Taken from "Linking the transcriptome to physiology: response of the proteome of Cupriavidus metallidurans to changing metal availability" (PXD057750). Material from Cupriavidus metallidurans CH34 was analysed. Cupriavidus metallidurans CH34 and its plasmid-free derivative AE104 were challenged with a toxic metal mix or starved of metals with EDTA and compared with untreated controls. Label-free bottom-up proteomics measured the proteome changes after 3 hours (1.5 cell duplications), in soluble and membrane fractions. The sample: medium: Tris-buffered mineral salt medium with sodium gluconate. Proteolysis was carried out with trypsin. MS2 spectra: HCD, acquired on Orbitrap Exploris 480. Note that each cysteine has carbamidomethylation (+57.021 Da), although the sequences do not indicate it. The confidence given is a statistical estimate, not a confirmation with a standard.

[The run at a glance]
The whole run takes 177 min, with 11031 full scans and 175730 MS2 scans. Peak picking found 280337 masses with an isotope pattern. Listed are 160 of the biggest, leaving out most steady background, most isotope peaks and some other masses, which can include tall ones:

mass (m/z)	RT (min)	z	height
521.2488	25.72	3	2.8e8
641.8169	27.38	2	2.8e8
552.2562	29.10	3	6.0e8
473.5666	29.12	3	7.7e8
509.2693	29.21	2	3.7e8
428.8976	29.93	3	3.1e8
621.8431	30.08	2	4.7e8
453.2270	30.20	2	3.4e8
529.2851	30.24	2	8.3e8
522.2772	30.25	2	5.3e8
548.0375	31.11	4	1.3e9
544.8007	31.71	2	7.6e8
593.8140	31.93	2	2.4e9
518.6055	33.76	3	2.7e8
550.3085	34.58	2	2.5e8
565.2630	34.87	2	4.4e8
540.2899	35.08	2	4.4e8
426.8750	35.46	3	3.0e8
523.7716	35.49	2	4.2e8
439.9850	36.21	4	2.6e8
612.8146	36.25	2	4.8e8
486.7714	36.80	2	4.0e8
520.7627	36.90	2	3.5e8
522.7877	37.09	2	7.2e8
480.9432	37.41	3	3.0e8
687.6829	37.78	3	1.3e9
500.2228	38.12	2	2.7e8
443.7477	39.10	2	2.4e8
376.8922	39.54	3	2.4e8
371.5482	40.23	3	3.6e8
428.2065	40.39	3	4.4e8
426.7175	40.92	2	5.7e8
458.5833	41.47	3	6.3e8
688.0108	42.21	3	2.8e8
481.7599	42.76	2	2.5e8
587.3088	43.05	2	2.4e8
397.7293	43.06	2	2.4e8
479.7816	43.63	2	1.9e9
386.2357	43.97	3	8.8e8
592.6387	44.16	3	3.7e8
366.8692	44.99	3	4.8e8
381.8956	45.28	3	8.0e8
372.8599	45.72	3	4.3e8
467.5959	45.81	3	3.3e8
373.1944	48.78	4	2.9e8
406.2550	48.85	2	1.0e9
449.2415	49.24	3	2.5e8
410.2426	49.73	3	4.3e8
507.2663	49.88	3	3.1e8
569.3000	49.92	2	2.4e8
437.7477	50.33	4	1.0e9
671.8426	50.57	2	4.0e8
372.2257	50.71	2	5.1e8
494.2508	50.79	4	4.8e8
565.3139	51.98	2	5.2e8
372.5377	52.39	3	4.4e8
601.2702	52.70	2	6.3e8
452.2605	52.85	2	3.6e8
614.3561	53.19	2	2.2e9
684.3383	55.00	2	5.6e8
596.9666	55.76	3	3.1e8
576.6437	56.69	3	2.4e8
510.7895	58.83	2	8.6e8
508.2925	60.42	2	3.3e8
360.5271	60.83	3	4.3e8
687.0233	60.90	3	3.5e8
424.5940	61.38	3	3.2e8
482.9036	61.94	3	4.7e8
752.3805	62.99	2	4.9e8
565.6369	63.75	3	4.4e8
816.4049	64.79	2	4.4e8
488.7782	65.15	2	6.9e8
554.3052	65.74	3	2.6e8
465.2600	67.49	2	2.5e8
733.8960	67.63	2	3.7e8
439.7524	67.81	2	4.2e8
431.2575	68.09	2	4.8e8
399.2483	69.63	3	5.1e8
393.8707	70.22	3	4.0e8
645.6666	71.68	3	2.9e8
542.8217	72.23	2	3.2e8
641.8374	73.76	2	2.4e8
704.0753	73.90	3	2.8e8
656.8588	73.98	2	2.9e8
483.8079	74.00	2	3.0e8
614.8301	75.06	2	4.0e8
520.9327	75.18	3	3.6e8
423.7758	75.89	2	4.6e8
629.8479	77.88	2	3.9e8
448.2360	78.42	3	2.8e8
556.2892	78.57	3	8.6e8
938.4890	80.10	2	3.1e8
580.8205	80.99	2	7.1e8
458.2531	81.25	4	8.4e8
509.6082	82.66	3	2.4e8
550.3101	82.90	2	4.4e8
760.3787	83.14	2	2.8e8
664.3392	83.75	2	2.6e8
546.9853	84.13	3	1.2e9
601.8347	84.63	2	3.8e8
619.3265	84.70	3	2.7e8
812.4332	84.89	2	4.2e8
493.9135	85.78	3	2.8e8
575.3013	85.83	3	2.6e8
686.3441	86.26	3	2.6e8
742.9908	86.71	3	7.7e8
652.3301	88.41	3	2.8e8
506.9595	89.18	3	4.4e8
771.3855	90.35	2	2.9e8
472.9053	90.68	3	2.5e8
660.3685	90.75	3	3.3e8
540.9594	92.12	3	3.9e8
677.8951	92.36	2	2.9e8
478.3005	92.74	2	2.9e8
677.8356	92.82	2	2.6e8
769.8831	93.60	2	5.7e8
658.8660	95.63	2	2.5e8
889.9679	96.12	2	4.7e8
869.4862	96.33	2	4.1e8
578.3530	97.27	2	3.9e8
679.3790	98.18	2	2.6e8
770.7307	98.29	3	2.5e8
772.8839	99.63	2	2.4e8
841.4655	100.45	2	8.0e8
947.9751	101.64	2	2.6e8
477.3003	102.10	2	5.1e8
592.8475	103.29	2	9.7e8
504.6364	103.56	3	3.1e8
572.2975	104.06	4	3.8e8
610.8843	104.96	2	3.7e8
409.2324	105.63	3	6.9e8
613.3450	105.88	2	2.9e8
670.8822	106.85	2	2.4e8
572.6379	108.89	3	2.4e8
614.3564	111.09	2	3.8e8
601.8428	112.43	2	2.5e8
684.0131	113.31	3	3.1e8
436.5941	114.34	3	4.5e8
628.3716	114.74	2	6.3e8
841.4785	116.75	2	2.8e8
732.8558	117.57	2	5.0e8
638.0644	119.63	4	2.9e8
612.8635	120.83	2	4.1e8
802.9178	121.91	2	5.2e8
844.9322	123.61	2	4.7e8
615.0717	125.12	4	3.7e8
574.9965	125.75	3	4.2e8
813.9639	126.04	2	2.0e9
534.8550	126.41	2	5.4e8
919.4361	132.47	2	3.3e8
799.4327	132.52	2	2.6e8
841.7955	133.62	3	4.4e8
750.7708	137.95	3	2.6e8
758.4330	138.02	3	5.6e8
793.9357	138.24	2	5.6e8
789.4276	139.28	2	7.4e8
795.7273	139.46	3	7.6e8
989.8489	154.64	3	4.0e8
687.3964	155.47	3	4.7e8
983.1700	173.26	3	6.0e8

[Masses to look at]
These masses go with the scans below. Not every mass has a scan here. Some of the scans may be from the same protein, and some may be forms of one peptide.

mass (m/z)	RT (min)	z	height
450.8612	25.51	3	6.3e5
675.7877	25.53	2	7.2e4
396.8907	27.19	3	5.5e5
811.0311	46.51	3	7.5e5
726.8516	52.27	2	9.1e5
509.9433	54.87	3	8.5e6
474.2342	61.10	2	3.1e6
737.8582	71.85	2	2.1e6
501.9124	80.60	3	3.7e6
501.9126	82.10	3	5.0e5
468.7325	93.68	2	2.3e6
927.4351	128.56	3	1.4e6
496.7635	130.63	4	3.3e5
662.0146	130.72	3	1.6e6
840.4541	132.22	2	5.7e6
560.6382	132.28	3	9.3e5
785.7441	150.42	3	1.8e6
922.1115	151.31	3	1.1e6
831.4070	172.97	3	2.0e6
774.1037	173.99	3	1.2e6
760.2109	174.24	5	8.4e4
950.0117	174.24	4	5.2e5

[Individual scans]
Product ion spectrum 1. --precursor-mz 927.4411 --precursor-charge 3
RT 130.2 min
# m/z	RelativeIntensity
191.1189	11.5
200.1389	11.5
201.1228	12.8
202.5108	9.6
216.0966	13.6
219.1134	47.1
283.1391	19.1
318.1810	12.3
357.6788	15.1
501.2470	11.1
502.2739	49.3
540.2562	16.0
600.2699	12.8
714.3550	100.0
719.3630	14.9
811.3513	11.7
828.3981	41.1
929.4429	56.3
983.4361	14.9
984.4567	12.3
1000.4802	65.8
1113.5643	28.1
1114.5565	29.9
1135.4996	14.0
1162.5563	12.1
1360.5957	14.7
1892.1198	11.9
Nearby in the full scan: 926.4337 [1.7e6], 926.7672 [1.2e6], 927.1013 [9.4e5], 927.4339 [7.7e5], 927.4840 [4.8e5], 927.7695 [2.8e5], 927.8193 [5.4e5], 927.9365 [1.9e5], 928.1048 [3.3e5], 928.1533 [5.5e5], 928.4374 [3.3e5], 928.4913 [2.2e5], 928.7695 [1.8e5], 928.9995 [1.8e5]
Peptide call: FAVSQWVDAM[Oxidation]SPANFLATNPDAQQR
Estimated confidence: 90%
Identified fragments:
y(6): 714.36
y(9): 1000.48
y(8): 929.44
y(4): 502.27
b(2): 219.11
y(7): 828.40
y(10): 1113.56
internal-PAN: 283.14
y(6)++: 357.68
internal-SQ: 216.10
y(5)-NH3: 600.27
b(3): 318.18
a(2): 191.12
internal-VSQW: 501.25

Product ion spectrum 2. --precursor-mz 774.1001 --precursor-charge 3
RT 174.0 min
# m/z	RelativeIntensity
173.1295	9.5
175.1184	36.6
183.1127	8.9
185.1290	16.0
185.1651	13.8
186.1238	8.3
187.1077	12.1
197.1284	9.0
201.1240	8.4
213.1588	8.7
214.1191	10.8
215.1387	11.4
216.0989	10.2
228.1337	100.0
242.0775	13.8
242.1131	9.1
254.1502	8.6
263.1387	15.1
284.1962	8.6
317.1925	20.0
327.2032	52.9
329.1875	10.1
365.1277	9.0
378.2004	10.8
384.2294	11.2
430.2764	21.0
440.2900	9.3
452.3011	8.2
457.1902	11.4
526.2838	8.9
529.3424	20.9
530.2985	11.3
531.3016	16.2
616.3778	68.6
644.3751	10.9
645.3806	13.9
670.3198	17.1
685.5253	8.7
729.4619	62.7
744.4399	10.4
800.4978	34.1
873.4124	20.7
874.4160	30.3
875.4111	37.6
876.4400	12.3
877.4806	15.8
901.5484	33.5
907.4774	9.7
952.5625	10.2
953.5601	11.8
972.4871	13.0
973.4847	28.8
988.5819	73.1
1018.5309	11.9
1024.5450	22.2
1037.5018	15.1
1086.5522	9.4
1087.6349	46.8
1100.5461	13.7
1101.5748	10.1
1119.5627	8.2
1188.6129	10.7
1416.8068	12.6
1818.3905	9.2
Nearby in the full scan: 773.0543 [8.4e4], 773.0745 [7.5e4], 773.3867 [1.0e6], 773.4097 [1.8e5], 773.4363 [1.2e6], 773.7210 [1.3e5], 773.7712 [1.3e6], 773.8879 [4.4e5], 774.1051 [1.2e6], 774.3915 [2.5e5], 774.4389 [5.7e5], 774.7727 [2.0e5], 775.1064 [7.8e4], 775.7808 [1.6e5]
Peptide call: INVLGFCVGGTIVSTALSVLAAR as its M+2 isotope
Estimated confidence: 99%
Identified fragments:
b(2): 228.13
y(10): 988.58
y(6): 616.38
y(7): 729.46
b(3): 327.20
y(11): 1087.63
y(1): 175.12
y(8): 800.50
y(9): 901.55
y(4): 430.28
y(5): 529.34
y(3): 317.19
internal-AL: 185.13
b(6) isotope: 645.38
internal-VL-CO: 185.17
b(11)-H2O: 1100.55
internal-VS: 187.11
internal-TI: 215.14
b(6): 644.38
internal-NV: 214.12
internal-GGT: 216.10
internal-LS-CO: 173.13
b(4): 440.29
internal-GFC: 365.13
internal-TI-H2O: 197.13
internal-LS-H2O: 183.11
internal-VL: 213.16
internal-VLA: 284.20
internal-LS: 201.12
internal-NV-CO: 186.12

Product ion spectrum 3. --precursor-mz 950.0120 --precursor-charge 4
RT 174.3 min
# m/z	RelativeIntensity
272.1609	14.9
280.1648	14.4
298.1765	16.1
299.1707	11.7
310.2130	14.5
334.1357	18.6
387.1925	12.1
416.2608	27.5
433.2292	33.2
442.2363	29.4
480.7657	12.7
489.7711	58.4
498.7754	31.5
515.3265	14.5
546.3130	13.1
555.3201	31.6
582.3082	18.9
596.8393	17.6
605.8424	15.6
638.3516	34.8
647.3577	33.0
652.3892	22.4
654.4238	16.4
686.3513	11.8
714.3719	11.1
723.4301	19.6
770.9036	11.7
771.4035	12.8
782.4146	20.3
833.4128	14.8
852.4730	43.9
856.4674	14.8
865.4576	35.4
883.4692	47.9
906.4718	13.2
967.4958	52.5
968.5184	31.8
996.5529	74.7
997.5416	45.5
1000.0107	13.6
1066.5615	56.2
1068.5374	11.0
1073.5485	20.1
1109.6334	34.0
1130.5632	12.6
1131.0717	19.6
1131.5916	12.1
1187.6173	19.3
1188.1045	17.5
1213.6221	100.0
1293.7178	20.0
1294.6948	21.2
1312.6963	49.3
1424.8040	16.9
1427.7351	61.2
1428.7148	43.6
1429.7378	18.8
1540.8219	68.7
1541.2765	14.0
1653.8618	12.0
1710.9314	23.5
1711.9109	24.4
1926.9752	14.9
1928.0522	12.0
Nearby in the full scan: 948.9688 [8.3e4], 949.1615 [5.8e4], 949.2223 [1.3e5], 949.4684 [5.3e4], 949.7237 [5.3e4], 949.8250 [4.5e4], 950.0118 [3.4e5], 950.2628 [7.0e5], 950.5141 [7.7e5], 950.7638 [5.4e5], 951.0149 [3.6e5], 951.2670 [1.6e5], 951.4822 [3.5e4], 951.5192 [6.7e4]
Peptide call: GERPAASLTLLTTLLDFADTGILDVFVDEAHVQLR
Estimated confidence: 99%
Identified fragments:
y(10): 1213.62
b(10): 996.55
y(13): 1540.82
y(12): 1427.74
b(10)-H2O++: 489.77
y(9): 1066.56
y(8): 967.50
y(11): 1312.70
b(9): 883.47
y(7): 852.47
b(9)-H2O: 865.46
b(11): 1109.63
b(9)-H2O++: 433.23
b(13)-H2O++: 647.36
b(11)++: 555.32
b(10)++: 498.78
b(9)++: 442.24
y(3): 416.26
y(15): 1710.93
y(5): 652.39
b(13)-NH3: 1294.69
b(8): 782.41
b(13)-H2O: 1293.72
y(6): 723.43
y(20)++ isotope: 1131.07
b(6): 582.31
b(12)-H2O++: 596.84
b(14): 1424.80
b(12)++: 605.84
y(17): 1926.98
internal-ASL: 272.16
y(4): 515.33
y(16)++: 906.47
b(11)-H2O++: 546.31
y(13)++ isotope: 771.40
y(20)++: 1130.56
y(13)++: 770.90
y(12)++: 714.37

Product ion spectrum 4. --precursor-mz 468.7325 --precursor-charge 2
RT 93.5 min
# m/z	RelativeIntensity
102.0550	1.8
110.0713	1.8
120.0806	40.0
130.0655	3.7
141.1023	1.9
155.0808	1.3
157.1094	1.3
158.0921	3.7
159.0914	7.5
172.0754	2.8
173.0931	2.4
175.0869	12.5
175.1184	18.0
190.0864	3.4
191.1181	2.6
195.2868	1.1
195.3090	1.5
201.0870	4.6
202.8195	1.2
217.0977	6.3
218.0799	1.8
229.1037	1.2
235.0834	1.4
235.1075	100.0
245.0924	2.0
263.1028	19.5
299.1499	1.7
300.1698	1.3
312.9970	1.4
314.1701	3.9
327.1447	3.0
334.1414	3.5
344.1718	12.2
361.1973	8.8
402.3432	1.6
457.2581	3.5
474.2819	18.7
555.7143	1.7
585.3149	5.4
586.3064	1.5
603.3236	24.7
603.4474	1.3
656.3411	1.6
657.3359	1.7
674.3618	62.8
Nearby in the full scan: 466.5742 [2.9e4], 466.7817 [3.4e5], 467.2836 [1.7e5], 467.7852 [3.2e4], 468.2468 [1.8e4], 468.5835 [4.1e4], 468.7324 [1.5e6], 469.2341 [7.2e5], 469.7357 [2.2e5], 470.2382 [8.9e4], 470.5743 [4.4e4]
Peptide call: DFAELWR
Estimated confidence: 99%
Identified fragments:
a(2): 235.11
y(5): 674.36
imm. F: 120.08
y(4): 603.32
b(2): 263.10
y(3): 474.28
y(1): 175.12
y(2)-NH3: 344.17
y(2): 361.20
imm. W: 159.09
y(4)-H2O: 585.31
internal-AE: 201.09
internal-AEL: 314.17
y(1)-NH3: 158.09
b(3): 334.14
y(3)-NH3: 457.26
internal-AE-CO: 173.09
b(2)-H2O: 245.09
imm. E: 102.06
y(5)-NH3: 657.34
internal-LW: 300.17
y(1)-H2O: 157.11

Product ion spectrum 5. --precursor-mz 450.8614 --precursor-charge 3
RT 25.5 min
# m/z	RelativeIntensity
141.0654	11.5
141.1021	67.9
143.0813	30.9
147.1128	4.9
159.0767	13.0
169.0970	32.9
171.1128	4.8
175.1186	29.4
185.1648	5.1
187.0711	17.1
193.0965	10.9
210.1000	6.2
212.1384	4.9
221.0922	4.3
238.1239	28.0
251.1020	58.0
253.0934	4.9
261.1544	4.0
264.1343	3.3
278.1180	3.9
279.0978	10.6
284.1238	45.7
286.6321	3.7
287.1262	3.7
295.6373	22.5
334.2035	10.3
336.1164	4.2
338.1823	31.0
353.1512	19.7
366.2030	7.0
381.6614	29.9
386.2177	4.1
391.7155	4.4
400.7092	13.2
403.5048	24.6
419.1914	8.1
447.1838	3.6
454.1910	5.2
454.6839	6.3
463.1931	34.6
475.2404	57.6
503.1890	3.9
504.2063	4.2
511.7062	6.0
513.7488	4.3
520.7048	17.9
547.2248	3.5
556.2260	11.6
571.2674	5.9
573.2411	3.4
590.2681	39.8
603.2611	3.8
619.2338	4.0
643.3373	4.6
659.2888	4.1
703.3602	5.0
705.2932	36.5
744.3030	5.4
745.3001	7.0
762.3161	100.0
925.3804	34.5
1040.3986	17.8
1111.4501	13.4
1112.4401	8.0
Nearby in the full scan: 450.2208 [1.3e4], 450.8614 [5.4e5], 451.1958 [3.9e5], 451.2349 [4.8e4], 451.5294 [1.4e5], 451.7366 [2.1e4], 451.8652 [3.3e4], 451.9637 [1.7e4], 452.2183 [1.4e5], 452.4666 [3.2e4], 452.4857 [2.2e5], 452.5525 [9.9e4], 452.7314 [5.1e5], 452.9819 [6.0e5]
Peptide call: AAPADYGN[Deamidated]DHYR
Estimated confidence: 99%
Identified fragments:
y(6): 762.32
internal-AP-CO: 141.10
internal-DY-CO: 251.10
y(3): 475.24
internal-PAD: 284.12
y(4): 590.27
y(5): 705.29
y(7)++: 463.19
y(7): 925.38
internal-AP: 169.10
y(2): 338.18
b(2): 143.08
y(6)++: 381.66
y(1): 175.12
y(3)++: 238.12
y(10)+++: 403.50
y(4)++: 295.64
y(5)++: 353.15
y(8)++: 520.70
y(8): 1040.40
internal-AD: 187.07
y(9): 1111.45
internal-AD-CO: 159.08
y(9)++: 556.23
internal-YG-CO: 193.10
internal-DY: 279.10
y(7)-NH3++: 454.68
y(8)-H2O++: 511.71
y(6)-H2O: 744.30
y(7)-H2O++: 454.19
a(3): 212.14
internal-DH: 253.09
internal-YG: 221.09
internal-DYG: 336.12
internal-PADYG: 504.21
internal-PADYGN[Deamidated]: 619.23
y(4)-NH3++: 287.13
y(4)-H2O++: 286.63
internal-PADY: 447.18
y(9)-H2O++: 547.22
y(4)-NH3: 573.24

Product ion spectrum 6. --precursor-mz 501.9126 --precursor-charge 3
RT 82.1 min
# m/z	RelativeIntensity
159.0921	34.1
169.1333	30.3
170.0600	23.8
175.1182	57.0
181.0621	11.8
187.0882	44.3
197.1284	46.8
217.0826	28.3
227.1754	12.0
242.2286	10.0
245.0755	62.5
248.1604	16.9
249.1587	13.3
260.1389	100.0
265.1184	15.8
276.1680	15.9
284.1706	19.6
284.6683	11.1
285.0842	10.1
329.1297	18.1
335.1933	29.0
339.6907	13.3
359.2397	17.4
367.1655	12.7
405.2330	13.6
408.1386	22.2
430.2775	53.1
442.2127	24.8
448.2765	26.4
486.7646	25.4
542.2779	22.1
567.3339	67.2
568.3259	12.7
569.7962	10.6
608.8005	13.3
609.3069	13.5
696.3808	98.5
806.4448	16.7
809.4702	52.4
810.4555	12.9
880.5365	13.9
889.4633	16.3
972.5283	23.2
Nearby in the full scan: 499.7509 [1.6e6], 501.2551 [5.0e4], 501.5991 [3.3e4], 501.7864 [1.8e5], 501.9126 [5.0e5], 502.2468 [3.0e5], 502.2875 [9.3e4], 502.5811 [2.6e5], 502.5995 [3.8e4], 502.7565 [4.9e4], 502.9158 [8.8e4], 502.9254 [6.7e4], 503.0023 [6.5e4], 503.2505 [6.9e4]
Peptide call: TWDEYIEHAAIR
Estimated confidence: 99%
Identified fragments:
a(2): 260.14
y(6): 696.38
y(5): 567.33
internal-DE: 245.08
y(1): 175.12
y(4): 430.28
y(7): 809.47
imm. W: 159.09
internal-DE-CO: 217.08
y(8)++: 486.76
y(8): 972.53
internal-DEY: 408.14
y(9)-H2O++: 542.28
y(5)++: 284.17
y(3): 359.24
y(7)++: 405.23
y(10)++ isotope: 609.31
y(6)-H2O++: 339.69
y(10)++: 608.80

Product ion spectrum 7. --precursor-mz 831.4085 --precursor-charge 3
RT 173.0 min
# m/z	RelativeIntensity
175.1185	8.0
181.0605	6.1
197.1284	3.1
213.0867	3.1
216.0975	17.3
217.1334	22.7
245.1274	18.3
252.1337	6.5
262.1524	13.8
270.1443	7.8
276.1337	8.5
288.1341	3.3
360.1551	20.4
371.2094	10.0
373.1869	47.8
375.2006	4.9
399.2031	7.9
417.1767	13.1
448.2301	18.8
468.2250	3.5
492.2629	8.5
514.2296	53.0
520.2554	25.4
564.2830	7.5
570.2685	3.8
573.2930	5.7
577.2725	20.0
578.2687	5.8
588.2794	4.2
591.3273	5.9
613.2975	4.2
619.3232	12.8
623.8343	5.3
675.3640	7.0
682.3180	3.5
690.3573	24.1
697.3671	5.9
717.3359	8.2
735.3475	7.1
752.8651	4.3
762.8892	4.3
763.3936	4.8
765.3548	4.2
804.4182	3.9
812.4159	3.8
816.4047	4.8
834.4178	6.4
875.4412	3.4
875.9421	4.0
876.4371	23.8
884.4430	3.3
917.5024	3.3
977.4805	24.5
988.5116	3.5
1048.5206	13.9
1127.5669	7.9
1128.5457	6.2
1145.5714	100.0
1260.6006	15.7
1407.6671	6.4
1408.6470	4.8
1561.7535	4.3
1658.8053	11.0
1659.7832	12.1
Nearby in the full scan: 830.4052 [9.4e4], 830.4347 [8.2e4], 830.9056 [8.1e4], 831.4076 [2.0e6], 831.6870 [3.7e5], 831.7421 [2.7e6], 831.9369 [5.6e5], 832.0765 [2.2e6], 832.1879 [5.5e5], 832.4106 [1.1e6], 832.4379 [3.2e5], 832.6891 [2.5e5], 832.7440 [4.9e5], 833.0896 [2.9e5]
Peptide call: SQPFQFVPGPFDPATWLEWSR
Estimated confidence: 99%
Identified fragments:
y(9): 1145.57
internal-PGPFD: 514.23
internal-QPF: 373.19
internal-PFQF: 520.26
y(7): 977.48
y(5): 690.36
y(6): 876.44
internal-PFD: 360.16
y(4): 577.27
y(3): 448.23
y(2)-NH3: 245.13
b(2): 216.10
y(10): 1260.60
y(8): 1048.52
y(2): 262.15
internal-GPFD: 417.18
internal-PFQFV: 619.32
y(14): 1658.81
internal-FQ: 276.13
b(6)-H2O: 717.34
y(1): 175.12
internal-PGPF: 399.20
y(9)-H2O: 1127.57
internal-PAT: 270.14
y(9)-H2O++: 564.28
b(6): 735.35
internal-PGP: 252.13
y(11): 1407.67
b(7): 834.42
y(9)-NH3: 1128.55
y(9)++: 573.29
internal-QFV: 375.20
b(7)-H2O: 816.40
y(13): 1561.75
y(12)++: 752.87
b(5): 588.28
b(5)-H2O: 570.27
internal-TW: 288.13
internal-DP: 213.09
internal-VP: 197.13

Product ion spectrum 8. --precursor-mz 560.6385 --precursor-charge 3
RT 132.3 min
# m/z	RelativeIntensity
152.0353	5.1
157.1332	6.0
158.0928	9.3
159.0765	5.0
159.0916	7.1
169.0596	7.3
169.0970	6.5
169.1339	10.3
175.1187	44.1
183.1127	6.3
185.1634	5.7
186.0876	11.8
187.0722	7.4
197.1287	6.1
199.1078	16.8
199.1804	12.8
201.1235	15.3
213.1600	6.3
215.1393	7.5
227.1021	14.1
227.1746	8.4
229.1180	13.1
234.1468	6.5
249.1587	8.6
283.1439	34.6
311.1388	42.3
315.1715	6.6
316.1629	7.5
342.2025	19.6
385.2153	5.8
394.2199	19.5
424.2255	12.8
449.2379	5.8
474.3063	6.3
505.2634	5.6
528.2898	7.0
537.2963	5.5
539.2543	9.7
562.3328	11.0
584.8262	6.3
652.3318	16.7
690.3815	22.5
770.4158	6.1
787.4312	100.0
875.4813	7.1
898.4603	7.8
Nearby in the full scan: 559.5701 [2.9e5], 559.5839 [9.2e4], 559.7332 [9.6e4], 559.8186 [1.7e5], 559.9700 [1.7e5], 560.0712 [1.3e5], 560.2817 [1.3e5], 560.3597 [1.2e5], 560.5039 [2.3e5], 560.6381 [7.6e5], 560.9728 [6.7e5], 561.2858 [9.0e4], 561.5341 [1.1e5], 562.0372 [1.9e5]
Peptide call: FYILDLQPESSLVR
Estimated confidence: 99%
Identified fragments:
y(7): 787.43
y(1): 175.12
b(2): 311.14
a(2): 283.14
y(6): 690.38
internal-ILD: 342.20
y(7)++: 394.22
internal-PE-CO: 199.11
b(5): 652.33
internal-SL: 201.12
internal-PE: 227.10
internal-LD: 229.12
internal-IL-CO: 199.18
b(3): 424.23
y(1)-NH3: 158.09
internal-IL: 227.17
y(8)-NH3: 898.46
b(7)-H2O: 875.48
internal-SL-H2O: 183.11
internal-LV: 213.16
y(4): 474.31
y(7)-NH3: 770.42
y(7)-H2O++: 385.22
y(8)-H2O++: 449.24
internal-LV-CO: 185.16
internal-YILD: 505.26

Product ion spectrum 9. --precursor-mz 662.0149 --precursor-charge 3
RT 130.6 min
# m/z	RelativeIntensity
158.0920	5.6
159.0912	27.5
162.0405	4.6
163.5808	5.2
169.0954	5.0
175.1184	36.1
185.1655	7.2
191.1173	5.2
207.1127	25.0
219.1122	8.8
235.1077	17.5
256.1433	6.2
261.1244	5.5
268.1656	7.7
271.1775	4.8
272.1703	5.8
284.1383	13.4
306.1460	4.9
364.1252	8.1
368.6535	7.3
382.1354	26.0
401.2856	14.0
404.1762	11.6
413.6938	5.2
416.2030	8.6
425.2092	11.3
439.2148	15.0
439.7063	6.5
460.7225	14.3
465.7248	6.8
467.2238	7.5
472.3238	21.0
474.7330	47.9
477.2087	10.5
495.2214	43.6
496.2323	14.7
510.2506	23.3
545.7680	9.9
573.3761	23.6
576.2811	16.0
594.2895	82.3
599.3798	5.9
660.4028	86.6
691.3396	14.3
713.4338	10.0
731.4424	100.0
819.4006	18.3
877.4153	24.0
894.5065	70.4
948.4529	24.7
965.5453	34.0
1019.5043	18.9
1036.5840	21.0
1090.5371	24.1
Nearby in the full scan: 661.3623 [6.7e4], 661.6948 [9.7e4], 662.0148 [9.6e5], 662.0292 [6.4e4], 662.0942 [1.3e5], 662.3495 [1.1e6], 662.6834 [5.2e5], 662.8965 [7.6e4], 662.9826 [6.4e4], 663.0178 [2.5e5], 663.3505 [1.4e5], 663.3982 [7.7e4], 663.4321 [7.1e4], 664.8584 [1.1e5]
Peptide call: EDHIVPWAAAYASTALLR
Estimated confidence: 99%
Identified fragments:
y(7): 731.44
y(6): 660.40
b(5): 594.29
y(8): 894.51
b(8)++: 474.73
b(4): 495.22
y(1): 175.12
y(9): 965.55
imm. W: 159.09
b(3): 382.14
internal-AY-CO: 207.11
b(8): 948.45
b(10): 1090.54
b(7): 877.42
y(5): 573.38
b(9)++: 510.25
y(10): 1036.58
y(4): 472.32
b(9): 1019.50
internal-AY: 235.11
b(5)-H2O: 576.28
b(7)++: 439.21
b(6): 691.34
y(3): 401.29
internal-PW: 284.14
b(4)-H2O: 477.21
y(7)-H2O: 713.43
b(10)++: 545.77
b(3)-H2O: 364.13
a(4): 467.22
b(8)-H2O++: 465.72
internal-PW-CO: 256.14
y(1)-NH3: 158.09
internal-AAY: 306.15
y(2)-NH3: 271.18

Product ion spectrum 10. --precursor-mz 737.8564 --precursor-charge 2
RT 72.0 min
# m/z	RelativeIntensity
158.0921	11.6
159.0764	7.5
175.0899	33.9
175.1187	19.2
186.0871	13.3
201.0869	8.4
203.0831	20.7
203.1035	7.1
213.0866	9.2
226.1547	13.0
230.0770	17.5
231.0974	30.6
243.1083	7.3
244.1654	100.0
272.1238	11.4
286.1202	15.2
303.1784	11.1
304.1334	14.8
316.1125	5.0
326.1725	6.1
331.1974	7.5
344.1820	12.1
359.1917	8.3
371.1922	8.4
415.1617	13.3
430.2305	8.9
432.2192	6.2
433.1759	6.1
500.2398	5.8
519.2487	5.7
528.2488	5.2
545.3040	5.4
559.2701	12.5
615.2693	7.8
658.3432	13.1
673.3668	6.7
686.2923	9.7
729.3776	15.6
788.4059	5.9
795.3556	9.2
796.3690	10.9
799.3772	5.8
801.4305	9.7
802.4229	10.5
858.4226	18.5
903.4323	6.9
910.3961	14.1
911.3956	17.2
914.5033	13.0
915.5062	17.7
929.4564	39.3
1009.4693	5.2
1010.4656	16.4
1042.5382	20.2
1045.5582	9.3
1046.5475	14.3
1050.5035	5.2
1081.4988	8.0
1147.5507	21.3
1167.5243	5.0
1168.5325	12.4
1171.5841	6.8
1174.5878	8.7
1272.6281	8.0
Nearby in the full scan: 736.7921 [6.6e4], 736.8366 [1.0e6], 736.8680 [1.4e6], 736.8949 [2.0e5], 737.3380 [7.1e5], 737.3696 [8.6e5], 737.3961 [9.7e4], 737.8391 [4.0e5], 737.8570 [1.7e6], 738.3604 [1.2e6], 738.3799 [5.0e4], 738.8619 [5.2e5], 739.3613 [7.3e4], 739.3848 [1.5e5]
Peptide call: AMTELAEAVEADPK
Estimated confidence: 99%
Identified fragments:
y(2): 244.17
y(9): 929.46
a(2): 175.09
internal-TE: 231.10
b(2): 203.08
y(10): 1042.54
y(8): 858.42
y(7): 729.38
b(3)-H2O: 286.12
b(3): 304.13
b(4)-H2O: 415.16
y(6): 658.34
y(2)-H2O: 226.15
y(5): 559.27
internal-TEL: 344.18
internal-AEA: 272.12
internal-DP: 213.09
y(4): 430.23
internal-AEAV: 371.19
internal-AE: 201.09
y(3): 359.19
y(12): 1272.63
internal-TE-CO: 203.10
y(11): 1171.58
internal-TEL-H2O: 326.17
b(4): 433.18
b(8)-H2O: 799.38
b(5)-H2O: 528.25
internal-EAD: 316.11
Another precursor seems to contribute: NANQMLQQLEQR (2+, m/z 736.87): y(1) 175.12, b(2) 186.09, y(2) 303.18, y(3) 432.22, y(4) 545.30, y(5) 673.37, y(7) 914.50

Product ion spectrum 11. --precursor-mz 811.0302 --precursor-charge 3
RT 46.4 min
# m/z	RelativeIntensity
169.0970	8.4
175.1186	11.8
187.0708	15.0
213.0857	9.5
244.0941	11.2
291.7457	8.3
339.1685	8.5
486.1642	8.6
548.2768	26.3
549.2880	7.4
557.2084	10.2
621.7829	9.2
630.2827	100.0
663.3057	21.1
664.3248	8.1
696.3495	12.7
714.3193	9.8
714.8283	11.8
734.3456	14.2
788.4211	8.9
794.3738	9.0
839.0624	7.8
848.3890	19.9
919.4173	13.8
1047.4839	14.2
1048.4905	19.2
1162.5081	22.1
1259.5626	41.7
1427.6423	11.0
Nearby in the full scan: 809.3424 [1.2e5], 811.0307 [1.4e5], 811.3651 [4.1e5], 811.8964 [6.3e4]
Peptide call: EMGEGAVAASTPAPN[Deamidated]GAANADSASQR
Estimated confidence: 90%
Identified fragments:
y(13)++: 630.28
y(13): 1259.56
y(5): 548.28
y(12): 1162.51
y(6): 663.31
y(8): 848.39
y(23)-H2O++: 1048.49
internal-GE: 187.07
y(11): 1047.48
y(7): 734.35
y(9): 919.42
y(1): 175.12
internal-GEG: 244.09
y(15): 1427.64
b(6)-H2O: 557.21
y(15)++: 714.32
internal-PN[Deamidated]: 213.09
b(5)-H2O: 486.16
internal-PA: 169.10

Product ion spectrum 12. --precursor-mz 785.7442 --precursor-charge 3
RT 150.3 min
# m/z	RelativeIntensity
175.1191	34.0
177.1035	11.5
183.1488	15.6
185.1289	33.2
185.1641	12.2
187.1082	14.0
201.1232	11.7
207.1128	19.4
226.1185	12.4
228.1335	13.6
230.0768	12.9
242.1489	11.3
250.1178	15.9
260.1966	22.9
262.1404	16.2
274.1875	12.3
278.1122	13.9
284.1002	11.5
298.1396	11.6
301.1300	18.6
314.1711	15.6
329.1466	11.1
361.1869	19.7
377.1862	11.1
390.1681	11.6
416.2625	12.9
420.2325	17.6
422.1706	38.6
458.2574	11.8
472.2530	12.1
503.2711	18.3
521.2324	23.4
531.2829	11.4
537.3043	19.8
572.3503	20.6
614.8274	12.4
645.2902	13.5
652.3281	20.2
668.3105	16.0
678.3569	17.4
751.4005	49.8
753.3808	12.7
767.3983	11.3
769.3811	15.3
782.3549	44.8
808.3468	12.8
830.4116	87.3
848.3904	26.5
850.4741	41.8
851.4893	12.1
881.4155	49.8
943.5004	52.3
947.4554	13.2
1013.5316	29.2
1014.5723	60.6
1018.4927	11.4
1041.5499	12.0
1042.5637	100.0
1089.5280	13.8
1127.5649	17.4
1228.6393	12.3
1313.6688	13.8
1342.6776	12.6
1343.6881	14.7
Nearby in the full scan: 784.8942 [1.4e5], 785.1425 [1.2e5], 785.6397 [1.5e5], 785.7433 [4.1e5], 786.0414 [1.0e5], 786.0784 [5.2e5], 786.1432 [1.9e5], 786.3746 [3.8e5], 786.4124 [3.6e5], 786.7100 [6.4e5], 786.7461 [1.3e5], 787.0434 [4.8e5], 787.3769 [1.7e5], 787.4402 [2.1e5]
Peptide call: SFLRPNDLVWNYVVDNYLK
Estimated confidence: 98%
Identified fragments:
b(9): 1042.56
b(7): 830.41
a(9): 1014.57
b(8): 943.50
y(6): 751.40
y(7): 850.47
y(8): 1013.53
y(2): 260.20
y(5): 652.33
y(4): 537.30
a(2): 207.11
y(9): 1127.56
internal-VVD: 314.17
b(11) isotope: 1343.69
y(10): 1313.67
b(12)++: 753.38
b(11): 1342.68
b(10)++: 614.83
b(10): 1228.64
b(8)++: 472.25
internal-VDN: 329.15

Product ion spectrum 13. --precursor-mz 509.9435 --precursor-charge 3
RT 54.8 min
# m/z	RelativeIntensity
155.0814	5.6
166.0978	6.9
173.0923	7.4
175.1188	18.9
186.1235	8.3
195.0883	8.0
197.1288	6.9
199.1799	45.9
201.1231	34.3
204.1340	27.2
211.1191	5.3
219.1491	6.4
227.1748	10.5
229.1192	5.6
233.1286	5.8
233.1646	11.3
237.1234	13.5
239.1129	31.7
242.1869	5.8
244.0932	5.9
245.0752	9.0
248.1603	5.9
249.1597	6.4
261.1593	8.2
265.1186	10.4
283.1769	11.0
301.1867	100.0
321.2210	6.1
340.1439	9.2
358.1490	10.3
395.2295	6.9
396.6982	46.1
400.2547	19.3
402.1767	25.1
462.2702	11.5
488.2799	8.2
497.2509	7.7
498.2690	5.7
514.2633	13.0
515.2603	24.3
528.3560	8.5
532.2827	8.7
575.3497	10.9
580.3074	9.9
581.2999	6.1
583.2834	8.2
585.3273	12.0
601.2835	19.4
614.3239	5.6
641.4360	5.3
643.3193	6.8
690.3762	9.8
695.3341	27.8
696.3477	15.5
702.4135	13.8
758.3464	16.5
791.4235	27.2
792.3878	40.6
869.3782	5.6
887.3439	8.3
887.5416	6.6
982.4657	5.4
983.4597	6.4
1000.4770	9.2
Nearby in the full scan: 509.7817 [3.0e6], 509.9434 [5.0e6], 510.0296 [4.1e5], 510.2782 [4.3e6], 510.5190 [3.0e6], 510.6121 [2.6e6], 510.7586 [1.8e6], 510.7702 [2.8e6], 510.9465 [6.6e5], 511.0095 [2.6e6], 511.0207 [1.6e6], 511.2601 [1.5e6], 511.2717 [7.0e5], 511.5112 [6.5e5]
Peptide call: HTYLQDELKVPGK
Estimated confidence: 99%
Identified fragments:
y(3): 301.19
b(2): 239.11
y(2): 204.13
b(3): 402.18
b(4): 515.26
y(4): 400.25
b(6): 758.35
y(3)-H2O: 283.18
b(8): 1000.48
y(2)-H2O: 186.12
b(4)-H2O: 497.25
b(5): 643.32
y(6)++: 321.22
b(10)++: 614.32
b(7)-H2O: 869.38
b(8)-H2O: 982.47
a(2): 211.12
y(6): 641.44

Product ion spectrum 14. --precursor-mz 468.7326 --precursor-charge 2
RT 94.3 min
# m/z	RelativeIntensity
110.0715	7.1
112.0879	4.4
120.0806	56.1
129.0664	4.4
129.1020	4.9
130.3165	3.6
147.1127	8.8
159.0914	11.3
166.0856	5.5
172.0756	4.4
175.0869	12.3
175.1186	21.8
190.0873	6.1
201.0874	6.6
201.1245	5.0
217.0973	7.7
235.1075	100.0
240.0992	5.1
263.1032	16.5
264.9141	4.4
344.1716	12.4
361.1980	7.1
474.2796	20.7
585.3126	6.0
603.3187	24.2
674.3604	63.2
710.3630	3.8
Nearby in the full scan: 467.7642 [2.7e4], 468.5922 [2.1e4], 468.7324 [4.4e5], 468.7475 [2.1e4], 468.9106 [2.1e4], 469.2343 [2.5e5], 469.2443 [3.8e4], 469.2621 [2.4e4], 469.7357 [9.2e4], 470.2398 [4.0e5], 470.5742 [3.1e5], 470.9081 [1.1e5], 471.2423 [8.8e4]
Same precursor as scan 4. Shared peaks include scan 4's b(2), y(1), y(2), y(3), y(4) and y(5).
Peptide call: DFAELWR
Estimated confidence: 99%
Identified fragments:
a(2): 235.11
y(5): 674.36
imm. F: 120.08
y(4): 603.32
y(1): 175.12
y(3): 474.28
b(2): 263.10
y(2)-NH3: 344.17
imm. W: 159.09
y(2): 361.20
internal-AE: 201.09
y(4)-H2O: 585.31
imm. R-NH3: 112.09

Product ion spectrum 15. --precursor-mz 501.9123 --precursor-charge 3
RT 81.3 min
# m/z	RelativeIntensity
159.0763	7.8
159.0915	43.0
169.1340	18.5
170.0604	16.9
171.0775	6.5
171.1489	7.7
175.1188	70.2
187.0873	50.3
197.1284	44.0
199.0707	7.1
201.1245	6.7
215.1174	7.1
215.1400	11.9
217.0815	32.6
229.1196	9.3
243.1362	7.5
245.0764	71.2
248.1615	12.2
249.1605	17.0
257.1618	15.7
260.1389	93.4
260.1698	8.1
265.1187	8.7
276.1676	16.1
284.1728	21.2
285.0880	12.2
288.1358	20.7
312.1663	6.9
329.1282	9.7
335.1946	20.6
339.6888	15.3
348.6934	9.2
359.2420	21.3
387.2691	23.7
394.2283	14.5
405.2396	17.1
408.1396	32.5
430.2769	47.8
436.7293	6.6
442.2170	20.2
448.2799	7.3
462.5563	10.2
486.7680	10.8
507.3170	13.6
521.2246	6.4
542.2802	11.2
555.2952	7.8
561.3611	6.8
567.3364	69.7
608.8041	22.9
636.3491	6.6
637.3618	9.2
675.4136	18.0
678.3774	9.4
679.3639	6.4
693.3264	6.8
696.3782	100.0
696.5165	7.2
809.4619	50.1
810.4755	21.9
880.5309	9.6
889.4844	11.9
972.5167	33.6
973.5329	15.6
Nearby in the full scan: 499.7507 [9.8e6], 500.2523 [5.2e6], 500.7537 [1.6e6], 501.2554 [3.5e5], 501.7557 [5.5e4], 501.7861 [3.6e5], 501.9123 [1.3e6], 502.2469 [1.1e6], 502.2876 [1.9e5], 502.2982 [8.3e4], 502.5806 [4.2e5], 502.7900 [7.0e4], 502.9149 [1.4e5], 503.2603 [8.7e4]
Same precursor as scan 6. Recurring here: that scan's y(5), y(5)++, y(6), y(7), y(7)++, y(8), y(8)++ and y(10)++.
Peptide call: TWDEYIEHAAIR
Estimated confidence: 99%
Identified fragments:
y(6): 696.38
a(2): 260.14
internal-DE: 245.08
y(1): 175.12
y(5): 567.34
y(7): 809.46
y(4): 430.28
imm. W: 159.09
y(8): 972.52
internal-DE-CO: 217.08
internal-DEY: 408.14
y(10)++: 608.80
y(3): 359.24
y(5)++: 284.17
b(2): 288.14
y(7)++: 405.24
y(6)-H2O++: 339.69
internal-IE-CO: 215.14
y(9)-H2O++: 542.28
y(8)++: 486.77
y(6)-H2O: 678.38
y(6)++: 348.69
internal-IE: 243.14
y(11)-NH3++: 693.33
internal-DEYI: 521.22

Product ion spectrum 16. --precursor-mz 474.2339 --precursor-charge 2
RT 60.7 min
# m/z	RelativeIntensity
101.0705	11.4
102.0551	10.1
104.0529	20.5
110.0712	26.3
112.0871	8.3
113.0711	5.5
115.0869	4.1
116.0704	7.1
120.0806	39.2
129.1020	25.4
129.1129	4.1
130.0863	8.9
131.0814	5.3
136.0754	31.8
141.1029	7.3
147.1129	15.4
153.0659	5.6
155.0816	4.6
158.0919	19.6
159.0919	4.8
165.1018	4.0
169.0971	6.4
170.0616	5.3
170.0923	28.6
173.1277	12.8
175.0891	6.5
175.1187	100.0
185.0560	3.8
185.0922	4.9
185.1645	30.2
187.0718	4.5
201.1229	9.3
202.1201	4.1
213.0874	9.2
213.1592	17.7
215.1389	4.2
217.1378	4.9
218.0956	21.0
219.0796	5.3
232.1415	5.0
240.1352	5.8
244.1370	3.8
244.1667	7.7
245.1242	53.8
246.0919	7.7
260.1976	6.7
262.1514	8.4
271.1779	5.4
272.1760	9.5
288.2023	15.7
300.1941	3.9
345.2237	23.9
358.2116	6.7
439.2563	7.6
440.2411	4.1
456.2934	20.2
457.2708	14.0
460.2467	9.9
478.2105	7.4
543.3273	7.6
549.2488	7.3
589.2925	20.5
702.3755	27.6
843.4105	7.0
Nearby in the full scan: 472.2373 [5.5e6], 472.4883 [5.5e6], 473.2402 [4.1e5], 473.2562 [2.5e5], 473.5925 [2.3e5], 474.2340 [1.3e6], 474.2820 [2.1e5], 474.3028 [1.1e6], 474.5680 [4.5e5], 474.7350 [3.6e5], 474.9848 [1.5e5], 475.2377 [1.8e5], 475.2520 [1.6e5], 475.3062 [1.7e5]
Peptide call: NMLEDLGR
Estimated confidence: 99%
Identified fragments:
y(1): 175.12
y(6): 702.38
y(3): 345.22
a(2): 218.10
y(5): 589.29
imm. M: 104.05
y(1)-NH3: 158.09
imm. E: 102.06
y(4): 460.25
imm. R-NH3: 112.09
b(2): 246.09
y(2): 232.14
imm. R: 129.11

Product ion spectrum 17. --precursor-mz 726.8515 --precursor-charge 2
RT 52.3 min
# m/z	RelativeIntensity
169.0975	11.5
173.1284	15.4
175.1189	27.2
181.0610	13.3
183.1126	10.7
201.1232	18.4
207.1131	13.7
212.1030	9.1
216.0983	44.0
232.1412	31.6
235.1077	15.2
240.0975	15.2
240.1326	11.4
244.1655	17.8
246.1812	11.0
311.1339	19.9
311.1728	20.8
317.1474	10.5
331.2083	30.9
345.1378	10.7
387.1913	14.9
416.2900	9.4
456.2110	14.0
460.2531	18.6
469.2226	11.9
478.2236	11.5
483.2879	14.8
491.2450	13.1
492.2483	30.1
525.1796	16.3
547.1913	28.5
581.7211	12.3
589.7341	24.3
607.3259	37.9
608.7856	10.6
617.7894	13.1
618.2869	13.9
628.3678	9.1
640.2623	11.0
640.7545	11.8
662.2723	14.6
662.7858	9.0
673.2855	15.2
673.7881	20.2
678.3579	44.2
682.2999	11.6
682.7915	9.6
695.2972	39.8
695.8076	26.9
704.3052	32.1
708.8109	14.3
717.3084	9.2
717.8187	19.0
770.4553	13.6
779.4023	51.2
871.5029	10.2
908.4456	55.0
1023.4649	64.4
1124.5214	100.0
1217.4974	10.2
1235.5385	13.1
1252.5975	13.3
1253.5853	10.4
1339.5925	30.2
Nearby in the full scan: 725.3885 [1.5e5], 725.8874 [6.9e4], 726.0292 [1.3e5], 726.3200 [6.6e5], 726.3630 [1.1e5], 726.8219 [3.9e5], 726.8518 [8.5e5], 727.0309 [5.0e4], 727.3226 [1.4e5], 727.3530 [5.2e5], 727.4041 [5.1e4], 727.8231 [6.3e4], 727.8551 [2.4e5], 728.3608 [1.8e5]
Peptide call: ISQTDETAFEVGR
Estimated confidence: 99%
Identified fragments:
y(10): 1124.52
y(9): 1023.46
y(8): 908.45
y(7): 779.40
y(6): 678.36
internal-SQ: 216.10
y(5): 607.33
y(2): 232.14
y(3): 331.21
y(12): 1339.59
y(1): 175.12
b(3)-H2O: 311.17
y(4): 460.25
b(2): 201.12
a(2): 173.13
y(11)-NH3++: 618.29
y(11): 1252.60
y(11)-NH3: 1235.54
y(11)-H2O++: 617.79
b(2)-H2O: 183.11
internal-QTD: 345.14
internal-SQT: 317.15

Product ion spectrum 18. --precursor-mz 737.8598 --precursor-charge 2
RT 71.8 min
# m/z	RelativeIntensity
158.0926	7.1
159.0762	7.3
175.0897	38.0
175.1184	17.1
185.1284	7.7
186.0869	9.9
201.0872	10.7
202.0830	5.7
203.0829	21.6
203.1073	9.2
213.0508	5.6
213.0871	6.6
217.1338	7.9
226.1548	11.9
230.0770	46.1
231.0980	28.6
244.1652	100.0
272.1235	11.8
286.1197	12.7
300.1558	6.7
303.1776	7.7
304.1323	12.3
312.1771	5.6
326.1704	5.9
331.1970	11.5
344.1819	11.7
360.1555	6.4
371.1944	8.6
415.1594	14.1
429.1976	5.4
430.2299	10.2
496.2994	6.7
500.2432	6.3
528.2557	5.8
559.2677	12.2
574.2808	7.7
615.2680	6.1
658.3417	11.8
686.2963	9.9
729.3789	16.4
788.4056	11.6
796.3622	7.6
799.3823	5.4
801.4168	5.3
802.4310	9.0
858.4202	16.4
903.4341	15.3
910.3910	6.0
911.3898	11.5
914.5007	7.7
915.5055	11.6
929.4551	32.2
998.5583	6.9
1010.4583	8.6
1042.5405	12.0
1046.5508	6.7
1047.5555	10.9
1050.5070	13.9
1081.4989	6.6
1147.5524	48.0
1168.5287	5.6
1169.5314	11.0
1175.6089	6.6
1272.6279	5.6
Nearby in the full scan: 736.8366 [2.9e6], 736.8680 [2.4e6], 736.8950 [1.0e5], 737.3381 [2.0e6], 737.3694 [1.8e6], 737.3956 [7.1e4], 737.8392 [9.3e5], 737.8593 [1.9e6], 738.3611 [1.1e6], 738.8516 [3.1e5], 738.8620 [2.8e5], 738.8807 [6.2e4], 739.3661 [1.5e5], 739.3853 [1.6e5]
The same precursor as scan 10 and at about the same time. Shared peaks include that scan's y(4), y(5), y(6), y(7), y(8), y(9), y(10) and y(12).
Peptide call: AMTELAEAVEADPK
Estimated confidence: 99%
Identified fragments:
y(2): 244.17
a(2): 175.09
y(9): 929.46
b(2): 203.08
y(7): 729.38
y(8): 858.42
b(4)-H2O: 415.16
b(3)-H2O: 286.12
b(3): 304.13
y(5): 559.27
y(10): 1042.54
y(2)-H2O: 226.15
y(6): 658.34
internal-AEA: 272.12
internal-TEL: 344.18
y(4): 430.23
internal-AEAV: 371.19
internal-EAV: 300.16
internal-TEL-H2O: 326.17
y(12): 1272.63
internal-EAVE: 429.20

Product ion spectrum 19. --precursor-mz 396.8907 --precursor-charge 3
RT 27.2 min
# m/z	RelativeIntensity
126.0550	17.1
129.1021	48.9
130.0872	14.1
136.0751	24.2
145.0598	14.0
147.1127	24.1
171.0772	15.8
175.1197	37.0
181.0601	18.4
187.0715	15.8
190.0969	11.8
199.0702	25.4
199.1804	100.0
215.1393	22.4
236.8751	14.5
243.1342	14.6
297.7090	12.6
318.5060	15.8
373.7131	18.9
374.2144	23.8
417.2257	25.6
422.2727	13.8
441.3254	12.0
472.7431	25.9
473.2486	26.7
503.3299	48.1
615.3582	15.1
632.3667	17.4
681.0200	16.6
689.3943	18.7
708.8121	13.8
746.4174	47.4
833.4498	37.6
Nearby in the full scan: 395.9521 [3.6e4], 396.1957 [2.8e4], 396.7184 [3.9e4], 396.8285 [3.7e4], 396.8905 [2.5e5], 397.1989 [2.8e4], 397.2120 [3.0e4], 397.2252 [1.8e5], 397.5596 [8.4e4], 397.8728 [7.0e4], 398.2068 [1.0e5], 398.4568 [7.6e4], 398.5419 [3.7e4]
Peptide call: LIESGGESLRK
Estimated confidence: 99%
Identified fragments:
a(2): 199.18
y(1)-H2O: 129.10
y(4): 503.33
y(7): 746.42
y(8): 833.45
y(9)-H2O++ isotope: 473.25
y(9)-H2O++: 472.74
y(8)++: 417.23
y(1): 147.11
internal-IE-CO: 215.14
y(7)++: 373.71
y(6): 689.39
y(5): 632.37
internal-GE: 187.07
internal-IE: 243.13
y(1)-NH3: 130.09
internal-SG: 145.06

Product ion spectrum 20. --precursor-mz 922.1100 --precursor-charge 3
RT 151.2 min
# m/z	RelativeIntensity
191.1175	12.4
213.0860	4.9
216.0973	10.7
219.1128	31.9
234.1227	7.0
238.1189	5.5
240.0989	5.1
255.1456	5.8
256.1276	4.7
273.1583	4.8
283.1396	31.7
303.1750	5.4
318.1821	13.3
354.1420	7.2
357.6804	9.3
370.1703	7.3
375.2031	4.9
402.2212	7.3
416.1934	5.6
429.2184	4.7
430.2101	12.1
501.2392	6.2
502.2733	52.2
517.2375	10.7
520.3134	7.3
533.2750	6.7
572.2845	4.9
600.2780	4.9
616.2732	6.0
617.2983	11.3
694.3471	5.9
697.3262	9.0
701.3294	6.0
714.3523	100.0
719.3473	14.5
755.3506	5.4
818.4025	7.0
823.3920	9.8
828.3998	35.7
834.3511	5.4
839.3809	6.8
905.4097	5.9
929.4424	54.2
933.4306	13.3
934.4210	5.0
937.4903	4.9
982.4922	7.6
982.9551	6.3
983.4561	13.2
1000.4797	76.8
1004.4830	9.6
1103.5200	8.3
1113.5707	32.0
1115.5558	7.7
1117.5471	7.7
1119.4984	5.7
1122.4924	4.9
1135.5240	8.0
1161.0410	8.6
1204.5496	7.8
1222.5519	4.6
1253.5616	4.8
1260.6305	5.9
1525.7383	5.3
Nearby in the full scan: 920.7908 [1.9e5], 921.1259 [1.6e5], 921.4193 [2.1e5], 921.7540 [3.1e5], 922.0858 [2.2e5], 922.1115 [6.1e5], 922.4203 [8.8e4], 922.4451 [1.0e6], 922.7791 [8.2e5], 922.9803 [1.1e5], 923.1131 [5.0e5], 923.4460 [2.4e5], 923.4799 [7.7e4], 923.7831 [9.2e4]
Compared with scan 1, this peptide measures about 15.99 Da lighter. Recurring here: scan 1's b(3), y(4), y(6), y(6)++, y(7), y(8), y(9) and y(10).
Peptide call: FAVSQWVDAMSPANFLATNPDAQQR
Estimated confidence: 99%
Identified fragments:
y(6): 714.35
y(9): 1000.48
y(8): 929.44
y(4): 502.27
y(7): 828.40
y(10): 1113.57
b(2): 219.11
internal-PAN: 283.14
b(6): 719.35
b(3): 318.18
y(9)-NH3: 983.46
a(2): 191.12
internal-PANF: 430.21
y(5): 617.30
internal-SQ: 216.10
b(9): 1004.48
y(6)++: 357.68
y(6)-NH3: 697.33
b(10): 1135.52
b(11)-H2O: 1204.55
internal-SPAN: 370.17
b(5): 533.28
y(11): 1260.63
internal-SPA-H2O: 238.12
y(2): 303.18
y(14)-NH3: 1525.74
internal-PD: 213.09
internal-NFL: 375.20
y(5)-NH3: 600.28
internal-SPA: 256.13
b(11): 1222.55

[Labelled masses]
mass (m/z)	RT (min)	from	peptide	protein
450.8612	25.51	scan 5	AAPADYGN[Deamidated]DHYR	phaC1
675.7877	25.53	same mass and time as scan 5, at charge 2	AAPADYGN[Deamidated]DHYR	phaC1
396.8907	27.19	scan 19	LIESGGESLRK	phaC1
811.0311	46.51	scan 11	EMGEGAVAASTPAPN[Deamidated]GAANADSASQR	phaC1
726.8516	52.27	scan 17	ISQTDETAFEVGR	phaC1
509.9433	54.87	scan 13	HTYLQDELKVPGK	phaC1
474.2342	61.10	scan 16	NMLEDLGR	phaC1
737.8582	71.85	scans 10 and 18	AMTELAEAVEADPK	phaC1
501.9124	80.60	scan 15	TWDEYIEHAAIR	phaC1
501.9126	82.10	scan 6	TWDEYIEHAAIR	phaC1
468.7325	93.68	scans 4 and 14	DFAELWR	phaC1
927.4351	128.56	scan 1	FAVSQWVDAM[Oxidation]SPANFLATNPDAQQR	phaC1
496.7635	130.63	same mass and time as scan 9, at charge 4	EDHIVPWAAAYASTALLR	phaC1
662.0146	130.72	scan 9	EDHIVPWAAAYASTALLR	phaC1
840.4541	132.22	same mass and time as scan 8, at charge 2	FYILDLQPESSLVR	phaC1
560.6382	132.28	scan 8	FYILDLQPESSLVR	phaC1
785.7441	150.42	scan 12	SFLRPNDLVWNYVVDNYLK	phaC1
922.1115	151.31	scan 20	FAVSQWVDAMSPANFLATNPDAQQR	phaC1
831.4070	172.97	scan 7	SQPFQFVPGPFDPATWLEWSR	phaC1
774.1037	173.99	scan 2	INVLGFCVGGTIVSTALSVLAAR as its M+2 isotope	phaC1
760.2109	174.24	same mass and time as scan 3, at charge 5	GERPAASLTLLTTLLDFADTGILDVFVDEAHVQLR	phaC1
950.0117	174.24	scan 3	GERPAASLTLLTTLLDFADTGILDVFVDEAHVQLR	phaC1

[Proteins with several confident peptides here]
- Scans 1, 2, 3, 4, 5, 6, 7, 8, 9, 10, 11, 12, 13, 14, 15, 16, 17, 18, 19 and 20: 16 peptides of Poly(3-hydroxybutyrate) polymerase (phaC1, Q1LNN7). These scans cover residues 77-97, 171-203, 233-246, 253-288, 292-299, 302-314, 357-370, 395-406, 420-477, 502-520, 550-562, 586-603 and 671-682 of its 696 residues.